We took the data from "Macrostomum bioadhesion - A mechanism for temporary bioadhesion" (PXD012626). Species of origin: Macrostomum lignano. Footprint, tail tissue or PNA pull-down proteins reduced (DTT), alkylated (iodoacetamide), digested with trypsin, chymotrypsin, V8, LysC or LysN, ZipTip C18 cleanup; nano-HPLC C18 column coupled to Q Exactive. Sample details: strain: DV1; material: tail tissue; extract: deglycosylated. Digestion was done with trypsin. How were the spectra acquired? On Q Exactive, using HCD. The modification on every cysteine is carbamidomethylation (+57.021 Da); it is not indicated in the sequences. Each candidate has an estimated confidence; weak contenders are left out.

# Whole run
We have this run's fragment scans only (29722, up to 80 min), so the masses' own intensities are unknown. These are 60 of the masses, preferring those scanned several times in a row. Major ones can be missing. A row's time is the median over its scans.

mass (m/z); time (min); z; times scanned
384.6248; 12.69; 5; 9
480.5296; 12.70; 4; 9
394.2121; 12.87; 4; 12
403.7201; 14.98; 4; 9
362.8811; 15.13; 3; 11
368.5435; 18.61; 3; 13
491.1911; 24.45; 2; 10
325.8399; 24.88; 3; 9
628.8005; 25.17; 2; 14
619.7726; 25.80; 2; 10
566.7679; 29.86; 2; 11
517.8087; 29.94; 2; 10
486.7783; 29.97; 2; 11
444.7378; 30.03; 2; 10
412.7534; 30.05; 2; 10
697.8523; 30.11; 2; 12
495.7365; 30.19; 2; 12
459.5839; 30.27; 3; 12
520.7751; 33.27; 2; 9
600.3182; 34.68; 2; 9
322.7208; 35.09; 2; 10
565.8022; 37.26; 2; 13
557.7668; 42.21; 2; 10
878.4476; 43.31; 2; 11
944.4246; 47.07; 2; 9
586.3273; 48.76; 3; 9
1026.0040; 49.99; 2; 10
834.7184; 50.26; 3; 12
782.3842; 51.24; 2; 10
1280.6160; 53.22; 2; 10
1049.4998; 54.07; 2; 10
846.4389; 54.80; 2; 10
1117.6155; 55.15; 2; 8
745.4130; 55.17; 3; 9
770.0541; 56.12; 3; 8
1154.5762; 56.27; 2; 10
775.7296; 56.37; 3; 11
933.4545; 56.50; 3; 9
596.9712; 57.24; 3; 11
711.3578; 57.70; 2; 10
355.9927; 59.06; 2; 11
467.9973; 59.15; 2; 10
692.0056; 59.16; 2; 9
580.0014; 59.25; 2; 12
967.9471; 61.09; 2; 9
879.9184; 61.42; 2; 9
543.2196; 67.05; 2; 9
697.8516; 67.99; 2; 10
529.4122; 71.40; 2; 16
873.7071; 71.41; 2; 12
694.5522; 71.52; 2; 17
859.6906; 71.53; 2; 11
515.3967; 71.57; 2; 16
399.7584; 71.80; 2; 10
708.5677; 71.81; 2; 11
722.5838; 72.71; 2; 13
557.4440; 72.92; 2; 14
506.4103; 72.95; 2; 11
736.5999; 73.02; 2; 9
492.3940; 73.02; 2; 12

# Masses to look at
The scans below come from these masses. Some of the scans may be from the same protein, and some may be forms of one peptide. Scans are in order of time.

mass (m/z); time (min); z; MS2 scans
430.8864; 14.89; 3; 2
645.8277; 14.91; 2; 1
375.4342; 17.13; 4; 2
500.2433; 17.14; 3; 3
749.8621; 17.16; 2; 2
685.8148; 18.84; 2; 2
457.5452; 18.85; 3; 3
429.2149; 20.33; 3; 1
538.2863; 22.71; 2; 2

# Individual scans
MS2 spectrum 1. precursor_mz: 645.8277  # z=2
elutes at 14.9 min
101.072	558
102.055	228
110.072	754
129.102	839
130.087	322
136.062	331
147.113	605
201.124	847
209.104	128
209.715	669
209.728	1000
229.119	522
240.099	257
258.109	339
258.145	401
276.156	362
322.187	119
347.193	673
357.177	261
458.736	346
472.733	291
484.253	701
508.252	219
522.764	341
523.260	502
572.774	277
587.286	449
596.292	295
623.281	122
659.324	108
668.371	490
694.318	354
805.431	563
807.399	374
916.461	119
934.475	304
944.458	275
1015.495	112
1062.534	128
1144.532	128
Candidates: {"VEQEHALHAEK": "very strong, 99%"}
Source protein: Myosin heavy chain (BOX15_Mlig030327g1, A0A267EE99)
Marked peaks:
101.072	558 "immonium Q"
102.055	228 "immonium E"
110.072	754 "immonium H"
129.102	839 "y1-H2O"
130.087	322 "y1-NH3"
136.062	331 "unassigned"
147.113	605 "y1"
201.124	847 "a2"
209.104	128 "HA internal"
209.715	669 "unassigned"
209.728	1000 "unassigned"
229.119	522 "b2"
240.099	257 "EQ-H2O internal"
258.109	339 "EQ internal"
258.145	401 "y2-H2O"
276.156	362 "y2"
322.187	119 "HAL internal"
347.193	673 "y3"
357.177	261 "b3"
458.736	346 "y8-H2O++"
472.733	291 "b8++"
484.253	701 "y4"
508.252	219 "b9++"
522.764	341 "y9-H2O++"
523.260	502 "y9-NH3++"
572.774	277 "b10++"
587.286	449 "y10-H2O++"
596.292	295 "y10++"
623.281	122 "b5"
659.324	108 "unassigned"
668.371	490 "y6"
694.318	354 "b6"
805.431	563 "y7"
807.399	374 "b7"
916.461	119 "y8-H2O"
934.475	304 "y8"
944.458	275 "b8"
1015.495	112 "b9"
1062.534	128 "y9"
1144.532	128 "b10"

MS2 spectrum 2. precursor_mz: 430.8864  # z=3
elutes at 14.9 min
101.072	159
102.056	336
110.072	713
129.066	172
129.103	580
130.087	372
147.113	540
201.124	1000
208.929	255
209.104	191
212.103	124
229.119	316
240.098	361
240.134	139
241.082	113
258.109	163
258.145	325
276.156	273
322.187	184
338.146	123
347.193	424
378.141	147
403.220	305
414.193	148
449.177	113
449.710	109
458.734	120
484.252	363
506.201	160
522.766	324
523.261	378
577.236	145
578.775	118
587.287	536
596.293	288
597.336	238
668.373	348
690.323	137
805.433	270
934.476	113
The same neutral mass as scan 1, in a different charge state and at about the same time. The peaks in common include that scan's y1, y2, y3, y4, y6, y7, y8 and y10++.
Candidates: {"VEQEHALHAEK": "very strong, 99%"}
Source protein: Myosin heavy chain (BOX15_Mlig030327g1, A0A267EE99)
Marked peaks:
101.072	159 "immonium Q"
102.056	336 "immonium E"
110.072	713 "immonium H"
129.066	172 "unassigned"
129.103	580 "y1-H2O"
130.087	372 "y1-NH3"
147.113	540 "y1"
201.124	1000 "a2"
208.929	255 "unassigned"
209.104	191 "HA internal"
212.103	124 "unassigned"
229.119	316 "b2"
240.098	361 "EQ-H2O internal"
240.134	139 "unassigned"
241.082	113 "unassigned"
258.109	163 "EQ internal"
258.145	325 "y2-H2O"
276.156	273 "y2"
322.187	184 "HAL internal"
338.146	123 "EHA internal"
347.193	424 "y3"
378.141	147 "unassigned"
403.220	305 "y7++"
414.193	148 "unassigned"
449.177	113 "unassigned"
449.710	109 "unassigned"
458.734	120 "y8-H2O++"
484.252	363 "y4"
506.201	160 "unassigned"
522.766	324 "y9-H2O++"
523.261	378 "y9-NH3++"
577.236	145 "unassigned"
578.775	118 "unassigned"
587.287	536 "y10-H2O++"
596.293	288 "y10++"
597.336	238 "y5"
668.373	348 "y6"
690.323	137 "unassigned"
805.433	270 "y7"
934.476	113 "y8"

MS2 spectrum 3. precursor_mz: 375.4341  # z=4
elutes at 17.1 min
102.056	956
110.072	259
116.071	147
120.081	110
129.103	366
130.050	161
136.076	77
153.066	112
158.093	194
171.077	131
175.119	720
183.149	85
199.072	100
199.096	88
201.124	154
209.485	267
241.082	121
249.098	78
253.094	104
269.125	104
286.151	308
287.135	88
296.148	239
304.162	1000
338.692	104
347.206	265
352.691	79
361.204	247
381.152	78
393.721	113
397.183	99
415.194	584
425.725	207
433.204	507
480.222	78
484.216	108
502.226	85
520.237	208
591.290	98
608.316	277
Candidates: {"KVQHDLEESEER": "very strong, 99%"}
Source protein: Myosin heavy chain (BOX15_Mlig030327g1, A0A267EE99)
Marked peaks:
102.056	956 "immonium E"
110.072	259 "immonium H"
116.071	147 "unassigned"
120.081	110 "unassigned"
129.103	366 "unassigned"
130.050	161 "unassigned"
136.076	77 "unassigned"
153.066	112 "unassigned"
158.093	194 "y1-NH3"
171.077	131 "unassigned"
175.119	720 "y1"
183.149	85 "unassigned"
199.072	100 "unassigned"
199.096	88 "unassigned"
201.124	154 "unassigned"
209.485	267 "unassigned"
241.082	121 "unassigned"
249.098	78 "unassigned"
253.094	104 "HD internal"
269.125	104 "unassigned"
286.151	308 "y2-H2O"
287.135	88 "y2-NH3"
296.148	239 "b5-NH3++"
304.162	1000 "y2"
338.692	104 "unassigned"
347.206	265 "unassigned"
352.691	79 "b6-NH3++"
361.204	247 "b6++"
381.152	78 "y6-NH3++"
393.721	113 "unassigned"
397.183	99 "unassigned"
415.194	584 "y3-H2O"
425.725	207 "b7++"
433.204	507 "y3"
480.222	78 "VQHD internal"
484.216	108 "unassigned"
502.226	85 "y4-H2O"
520.237	208 "y4"
591.290	98 "b5-NH3"
608.316	277 "b5"

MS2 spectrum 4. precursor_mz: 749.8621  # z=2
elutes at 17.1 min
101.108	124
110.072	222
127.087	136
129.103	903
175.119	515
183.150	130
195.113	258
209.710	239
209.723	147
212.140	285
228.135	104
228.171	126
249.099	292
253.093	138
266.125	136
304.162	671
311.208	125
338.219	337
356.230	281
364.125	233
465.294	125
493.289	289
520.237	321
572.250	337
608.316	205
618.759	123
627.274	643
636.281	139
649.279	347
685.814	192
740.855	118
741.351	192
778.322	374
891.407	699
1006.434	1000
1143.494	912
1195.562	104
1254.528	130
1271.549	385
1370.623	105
Same neutral mass as scan 3, in a different charge state and at about the same time. Recurring here: scan 3's b5, y1, y2 and y4.
Candidates: {"KVQHDLEESEER": "very strong, 99%"}
Source protein: Myosin heavy chain (BOX15_Mlig030327g1, A0A267EE99)
Marked peaks:
101.108	124 "a1"
110.072	222 "immonium H"
127.087	136 "unassigned"
129.103	903 "unassigned"
175.119	515 "y1"
183.150	130 "unassigned"
195.113	258 "unassigned"
209.710	239 "unassigned"
209.723	147 "unassigned"
212.140	285 "unassigned"
228.135	104 "VQ internal"
228.171	126 "b2"
249.099	292 "unassigned"
253.093	138 "HD internal"
266.125	136 "QH internal"
304.162	671 "y2"
311.208	125 "unassigned"
338.219	337 "b3-H2O"
356.230	281 "b3"
364.125	233 "unassigned"
465.294	125 "a4"
493.289	289 "b4"
520.237	321 "y4"
572.250	337 "y9++"
608.316	205 "b5"
618.759	123 "unassigned"
627.274	643 "y10-H2O++"
636.281	139 "y10++"
649.279	347 "y5"
685.814	192 "y11++"
740.855	118 "precursor-H2O++"
741.351	192 "precursor-NH3++"
778.322	374 "y6"
891.407	699 "y7"
1006.434	1000 "y8"
1143.494	912 "y9"
1195.562	104 "b10"
1254.528	130 "y10-NH3"
1271.549	385 "y10"
1370.623	105 "y11"

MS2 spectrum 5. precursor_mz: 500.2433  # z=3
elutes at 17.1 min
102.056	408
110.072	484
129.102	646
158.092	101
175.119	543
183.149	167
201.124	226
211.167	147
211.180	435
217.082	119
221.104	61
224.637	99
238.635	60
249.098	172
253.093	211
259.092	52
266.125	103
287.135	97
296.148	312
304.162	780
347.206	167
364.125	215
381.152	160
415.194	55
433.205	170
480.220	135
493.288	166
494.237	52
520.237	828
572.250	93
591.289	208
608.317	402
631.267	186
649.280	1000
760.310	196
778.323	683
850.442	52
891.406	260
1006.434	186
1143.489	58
Same neutral mass as scan 3, in a different charge state and at about the same time. Recurring here: scan 3's b5, y1, y2, y3 and y4.
Candidates: {"KVQHDLEESEER": "very strong, 99%"}
Source protein: Myosin heavy chain (BOX15_Mlig030327g1, A0A267EE99)
Marked peaks:
102.056	408 "immonium E"
110.072	484 "immonium H"
129.102	646 "unassigned"
158.092	101 "y1-NH3"
175.119	543 "y1"
183.149	167 "unassigned"
201.124	226 "unassigned"
211.167	147 "unassigned"
211.180	435 "unassigned"
217.082	119 "ES internal"
221.104	61 "unassigned"
224.637	99 "unassigned"
238.635	60 "b4-NH3++"
249.098	172 "unassigned"
253.093	211 "HD internal"
259.092	52 "EE internal"
266.125	103 "QH internal"
287.135	97 "y2-NH3"
296.148	312 "b5-NH3++"
304.162	780 "y2"
347.206	167 "unassigned"
364.125	215 "unassigned"
381.152	160 "y6-NH3++"
415.194	55 "y3-H2O"
433.205	170 "y3"
480.220	135 "VQHD internal"
493.288	166 "b4"
494.237	52 "precursor-H2O+++"
520.237	828 "y4"
572.250	93 "y9++"
591.289	208 "b5-NH3"
608.317	402 "b5"
631.267	186 "y5-H2O"
649.280	1000 "y5"
760.310	196 "y6-H2O"
778.323	683 "y6"
850.442	52 "b7"
891.406	260 "y7"
1006.434	186 "y8"
1143.489	58 "y9"

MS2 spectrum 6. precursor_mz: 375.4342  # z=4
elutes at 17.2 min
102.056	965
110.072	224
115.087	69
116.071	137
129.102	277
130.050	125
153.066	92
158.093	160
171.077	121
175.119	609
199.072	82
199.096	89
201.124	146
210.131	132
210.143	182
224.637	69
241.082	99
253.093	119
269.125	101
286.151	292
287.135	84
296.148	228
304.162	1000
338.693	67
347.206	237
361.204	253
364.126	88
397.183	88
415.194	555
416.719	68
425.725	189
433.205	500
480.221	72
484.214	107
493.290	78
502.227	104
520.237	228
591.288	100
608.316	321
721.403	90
The same neutral mass as scan 5, in a different charge state and at about the same time. Shared peaks include that scan's b4, b5, y1, y2, y3 and y4.
Candidates: {"KVQHDLEESEER": "very strong, 99%"}
Source protein: Myosin heavy chain (BOX15_Mlig030327g1, A0A267EE99)
Marked peaks:
102.056	965 "immonium E"
110.072	224 "immonium H"
115.087	69 "unassigned"
116.071	137 "unassigned"
129.102	277 "unassigned"
130.050	125 "unassigned"
153.066	92 "unassigned"
158.093	160 "y1-NH3"
171.077	121 "unassigned"
175.119	609 "y1"
199.072	82 "unassigned"
199.096	89 "unassigned"
201.124	146 "unassigned"
210.131	132 "unassigned"
210.143	182 "unassigned"
224.637	69 "unassigned"
241.082	99 "unassigned"
253.093	119 "HD internal"
269.125	101 "unassigned"
286.151	292 "y2-H2O"
287.135	84 "y2-NH3"
296.148	228 "b5-NH3++"
304.162	1000 "y2"
338.693	67 "unassigned"
347.206	237 "unassigned"
361.204	253 "b6++"
364.126	88 "unassigned"
397.183	88 "unassigned"
415.194	555 "y3-H2O"
416.719	68 "b7-H2O++"
425.725	189 "b7++"
433.205	500 "y3"
480.221	72 "VQHD internal"
484.214	107 "unassigned"
493.290	78 "b4"
502.227	104 "y4-H2O"
520.237	228 "y4"
591.288	100 "b5-NH3"
608.316	321 "b5"
721.403	90 "b6"

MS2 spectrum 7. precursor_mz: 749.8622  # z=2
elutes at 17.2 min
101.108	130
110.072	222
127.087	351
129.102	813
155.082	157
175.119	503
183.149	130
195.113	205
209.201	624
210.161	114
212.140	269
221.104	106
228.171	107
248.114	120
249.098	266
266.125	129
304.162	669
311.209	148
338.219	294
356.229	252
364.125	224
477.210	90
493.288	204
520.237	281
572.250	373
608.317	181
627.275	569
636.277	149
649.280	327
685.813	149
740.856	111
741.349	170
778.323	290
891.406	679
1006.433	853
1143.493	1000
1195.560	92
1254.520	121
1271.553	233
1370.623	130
The same precursor as scan 4 and at about the same time. Shared peaks include scan 4's y7, y8, y9, y9++, y10, y10++, y11 and y11++.
Candidates: {"KVQHDLEESEER": "very strong, 99%"}
Source protein: Myosin heavy chain (BOX15_Mlig030327g1, A0A267EE99)
Marked peaks:
101.108	130 "a1"
110.072	222 "immonium H"
127.087	351 "unassigned"
129.102	813 "unassigned"
155.082	157 "unassigned"
175.119	503 "y1"
183.149	130 "unassigned"
195.113	205 "unassigned"
209.201	624 "unassigned"
210.161	114 "b2-H2O"
212.140	269 "unassigned"
221.104	106 "unassigned"
228.171	107 "b2"
248.114	120 "unassigned"
249.098	266 "unassigned"
266.125	129 "QH internal"
304.162	669 "y2"
311.209	148 "unassigned"
338.219	294 "b3-H2O"
356.229	252 "b3"
364.125	224 "unassigned"
477.210	90 "unassigned"
493.288	204 "b4"
520.237	281 "y4"
572.250	373 "y9++"
608.317	181 "b5"
627.275	569 "y10-H2O++"
636.277	149 "y10++"
649.280	327 "y5"
685.813	149 "y11++"
740.856	111 "precursor-H2O++"
741.349	170 "precursor-NH3++"
778.323	290 "y6"
891.406	679 "y7"
1006.433	853 "y8"
1143.493	1000 "y9"
1195.560	92 "b10"
1254.520	121 "y10-NH3"
1271.553	233 "y10"
1370.623	130 "y11"

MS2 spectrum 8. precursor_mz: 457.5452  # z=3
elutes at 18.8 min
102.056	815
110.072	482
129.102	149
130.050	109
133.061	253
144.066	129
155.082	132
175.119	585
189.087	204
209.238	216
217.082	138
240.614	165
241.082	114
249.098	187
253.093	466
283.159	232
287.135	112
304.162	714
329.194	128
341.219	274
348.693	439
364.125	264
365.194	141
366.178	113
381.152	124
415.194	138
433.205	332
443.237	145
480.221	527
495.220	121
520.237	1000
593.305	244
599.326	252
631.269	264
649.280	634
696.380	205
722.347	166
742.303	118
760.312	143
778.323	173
Compared with scan 3, this peptide measures about 128.09 Da lighter. Recurring here: scan 3's y1, y2, y3 and y4. Shifted by that mass: that scan's b5 to 480.22 (b4 here).
Candidates: {"VQHDLEESEER": "very strong, 99%"}
Source protein: Myosin heavy chain (BOX15_Mlig030327g1, A0A267EE99)
Marked peaks:
102.056	815 "immonium E"
110.072	482 "immonium H"
129.102	149 "unassigned"
130.050	109 "unassigned"
133.061	253 "unassigned"
144.066	129 "unassigned"
155.082	132 "unassigned"
175.119	585 "y1"
189.087	204 "ES-CO internal"
209.238	216 "unassigned"
217.082	138 "ES internal"
240.614	165 "b4++"
241.082	114 "unassigned"
249.098	187 "unassigned"
253.093	466 "HD internal"
283.159	232 "unassigned"
287.135	112 "y2-NH3"
304.162	714 "y2"
329.194	128 "unassigned"
341.219	274 "unassigned"
348.693	439 "unassigned"
364.125	264 "unassigned"
365.194	141 "b3"
366.178	113 "HDL internal"
381.152	124 "y6-NH3++"
415.194	138 "y3-H2O"
433.205	332 "y3"
443.237	145 "unassigned"
480.221	527 "b4"
495.220	121 "HDLE internal"
520.237	1000 "y4"
593.305	244 "b5"
599.326	252 "unassigned"
631.269	264 "y5-H2O"
649.280	634 "y5"
696.380	205 "unassigned"
722.347	166 "b6"
742.303	118 "unassigned"
760.312	143 "y6-H2O"
778.323	173 "y6"

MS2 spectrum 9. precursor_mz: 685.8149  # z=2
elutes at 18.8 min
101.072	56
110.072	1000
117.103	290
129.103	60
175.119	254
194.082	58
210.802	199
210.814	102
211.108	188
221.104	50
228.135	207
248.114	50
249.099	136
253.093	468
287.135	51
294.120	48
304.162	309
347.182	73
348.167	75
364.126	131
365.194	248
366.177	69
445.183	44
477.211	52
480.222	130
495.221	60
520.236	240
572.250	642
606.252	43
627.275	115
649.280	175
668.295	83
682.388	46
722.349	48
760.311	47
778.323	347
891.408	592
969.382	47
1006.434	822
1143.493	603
Same neutral mass as scan 8, in a different charge state and at about the same time. Recurring here: scan 8's b3, b4, b6, y1, y2, y4, y5 and y6.
Candidates: {"VQHDLEESEER": "very strong, 99%"}
Source protein: Myosin heavy chain (BOX15_Mlig030327g1, A0A267EE99)
Marked peaks:
101.072	56 "immonium Q"
110.072	1000 "immonium H"
117.103	290 "unassigned"
129.103	60 "unassigned"
175.119	254 "y1"
194.082	58 "unassigned"
210.802	199 "unassigned"
210.814	102 "unassigned"
211.108	188 "b2-NH3"
221.104	50 "unassigned"
228.135	207 "b2"
248.114	50 "unassigned"
249.099	136 "unassigned"
253.093	468 "HD internal"
287.135	51 "y2-NH3"
294.120	48 "unassigned"
304.162	309 "y2"
347.182	73 "b3-H2O"
348.167	75 "b3-NH3"
364.126	131 "unassigned"
365.194	248 "b3"
366.177	69 "HDL internal"
445.183	44 "unassigned"
477.211	52 "unassigned"
480.222	130 "b4"
495.221	60 "HDLE internal"
520.236	240 "y4"
572.250	642 "y9++"
606.252	43 "unassigned"
627.275	115 "y10-H2O++"
649.280	175 "y5"
668.295	83 "unassigned"
682.388	46 "unassigned"
722.349	48 "b6"
760.311	47 "y6-H2O"
778.323	347 "y6"
891.408	592 "y7"
969.382	47 "unassigned"
1006.434	822 "y8"
1143.493	603 "y9"

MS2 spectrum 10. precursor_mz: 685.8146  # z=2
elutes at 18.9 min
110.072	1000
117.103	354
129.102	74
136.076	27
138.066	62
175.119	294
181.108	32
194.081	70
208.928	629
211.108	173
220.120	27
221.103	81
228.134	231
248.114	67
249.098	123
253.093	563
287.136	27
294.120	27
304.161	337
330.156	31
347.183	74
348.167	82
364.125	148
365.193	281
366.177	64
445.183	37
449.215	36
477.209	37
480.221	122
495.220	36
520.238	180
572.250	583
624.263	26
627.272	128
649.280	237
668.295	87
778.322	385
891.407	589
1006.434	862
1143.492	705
Same precursor as scan 9 and at about the same time. Shared peaks include that scan's y2, y4, y5, y6, y7, y8, y9 and y9++.
Candidates: {"VQHDLEESEER": "very strong, 99%"}
Source protein: Myosin heavy chain (BOX15_Mlig030327g1, A0A267EE99)
Marked peaks:
110.072	1000 "immonium H"
117.103	354 "unassigned"
129.102	74 "unassigned"
136.076	27 "unassigned"
138.066	62 "unassigned"
175.119	294 "y1"
181.108	32 "unassigned"
194.081	70 "unassigned"
208.928	629 "unassigned"
211.108	173 "b2-NH3"
220.120	27 "unassigned"
221.103	81 "unassigned"
228.134	231 "b2"
248.114	67 "unassigned"
249.098	123 "unassigned"
253.093	563 "HD internal"
287.136	27 "y2-NH3"
294.120	27 "unassigned"
304.161	337 "y2"
330.156	31 "unassigned"
347.183	74 "b3-H2O"
348.167	82 "b3-NH3"
364.125	148 "unassigned"
365.193	281 "b3"
366.177	64 "HDL internal"
445.183	37 "unassigned"
449.215	36 "unassigned"
477.209	37 "unassigned"
480.221	122 "b4"
495.220	36 "HDLE internal"
520.238	180 "y4"
572.250	583 "y9++"
624.263	26 "unassigned"
627.272	128 "y10-H2O++"
649.280	237 "y5"
668.295	87 "unassigned"
778.322	385 "y6"
891.407	589 "y7"
1006.434	862 "y8"
1143.492	705 "y9"

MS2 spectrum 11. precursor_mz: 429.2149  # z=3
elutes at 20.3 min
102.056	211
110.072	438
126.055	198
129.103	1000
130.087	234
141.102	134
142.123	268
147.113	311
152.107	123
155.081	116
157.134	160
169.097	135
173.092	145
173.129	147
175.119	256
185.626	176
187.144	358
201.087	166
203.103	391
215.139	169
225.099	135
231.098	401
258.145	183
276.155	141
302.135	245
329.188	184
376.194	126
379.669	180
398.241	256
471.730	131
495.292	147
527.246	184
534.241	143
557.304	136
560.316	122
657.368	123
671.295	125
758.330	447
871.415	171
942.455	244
Candidates: {"LTEAISHEEEK": "very strong, 99%"}
Source protein: Ubiquitin carboxyl-terminal hydrolase (BOX15_Mlig012936g1, A0A267GB74)
Marked peaks:
102.056	211 "immonium E"
110.072	438 "immonium H"
126.055	198 "unassigned"
129.103	1000 "y1-H2O"
130.087	234 "y1-NH3"
141.102	134 "unassigned"
142.123	268 "unassigned"
147.113	311 "y1"
152.107	123 "unassigned"
155.081	116 "unassigned"
157.134	160 "unassigned"
169.097	135 "unassigned"
173.092	145 "EA-CO internal"
173.129	147 "unassigned"
175.119	256 "unassigned"
185.626	176 "unassigned"
187.144	358 "a2"
201.087	166 "EA internal"
203.103	391 "y3++"
215.139	169 "b2"
225.099	135 "SH internal"
231.098	401 "TE internal"
258.145	183 "y2-H2O"
276.155	141 "y2"
302.135	245 "TEA internal"
329.188	184 "unassigned"
376.194	126 "unassigned"
379.669	180 "y6++"
398.241	256 "unassigned"
471.730	131 "y8++"
495.292	147 "unassigned"
527.246	184 "y9-H2O++"
534.241	143 "y4"
557.304	136 "unassigned"
560.316	122 "unassigned"
657.368	123 "unassigned"
671.295	125 "y5"
758.330	447 "y6"
871.415	171 "y7"
942.455	244 "y8"

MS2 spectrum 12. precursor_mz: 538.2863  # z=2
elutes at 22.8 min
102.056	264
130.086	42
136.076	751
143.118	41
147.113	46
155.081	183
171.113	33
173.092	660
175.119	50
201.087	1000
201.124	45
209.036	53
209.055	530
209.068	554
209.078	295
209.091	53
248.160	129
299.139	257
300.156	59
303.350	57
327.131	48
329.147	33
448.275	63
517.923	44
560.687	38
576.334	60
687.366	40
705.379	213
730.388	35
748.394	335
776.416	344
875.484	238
Candidates: {"AEVAEQSLTK": "very strong, 99%"}
Source protein: Myosin heavy chain (BOX15_Mlig030327g1, A0A267EE99)
Marked peaks:
102.056	264 "immonium E"
130.086	42 "y1-NH3"
136.076	751 "unassigned"
143.118	41 "VA-CO internal"
147.113	46 "y1"
155.081	183 "unassigned"
171.113	33 "VA internal"
173.092	660 "a2"
175.119	50 "unassigned"
201.087	1000 "b2"
201.124	45 "SL internal"
209.036	53 "unassigned"
209.055	530 "unassigned"
209.068	554 "unassigned"
209.078	295 "unassigned"
209.091	53 "unassigned"
248.160	129 "y2"
299.139	257 "unassigned"
300.156	59 "b3"
303.350	57 "unassigned"
327.131	48 "unassigned"
329.147	33 "AEQ internal"
448.275	63 "y4"
517.923	44 "unassigned"
560.687	38 "unassigned"
576.334	60 "y5"
687.366	40 "y6-H2O"
705.379	213 "y6"
730.388	35 "unassigned"
748.394	335 "unassigned"
776.416	344 "y7"
875.484	238 "y8"

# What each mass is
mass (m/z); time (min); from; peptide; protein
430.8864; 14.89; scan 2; VEQEHALHAEK; Myosin heavy chain (A0A267EE99)
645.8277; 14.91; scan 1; VEQEHALHAEK; Myosin heavy chain (A0A267EE99)
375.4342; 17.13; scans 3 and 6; KVQHDLEESEER; Myosin heavy chain (A0A267EE99)
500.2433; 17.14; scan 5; KVQHDLEESEER; Myosin heavy chain (A0A267EE99)
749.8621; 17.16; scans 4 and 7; KVQHDLEESEER; Myosin heavy chain (A0A267EE99)
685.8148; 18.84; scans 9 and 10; VQHDLEESEER; Myosin heavy chain (A0A267EE99)
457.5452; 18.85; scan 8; VQHDLEESEER; Myosin heavy chain (A0A267EE99)
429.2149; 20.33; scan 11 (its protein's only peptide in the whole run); LTEAISHEEEK; Ubiquitin carboxyl-terminal hydrolase (A0A267GB74) (rests on one peptide)
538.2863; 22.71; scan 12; AEVAEQSLTK; Myosin heavy chain (A0A267EE99)

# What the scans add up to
- Scans 1, 2, 3, 4, 5, 6, 7, 8, 9, 10 and 12: 4 peptides of Myosin heavy chain (BOX15_Mlig030327g1, A0A267EE99). These scans cover residues 1768-1778 and 1895-1916 of its 1943 residues.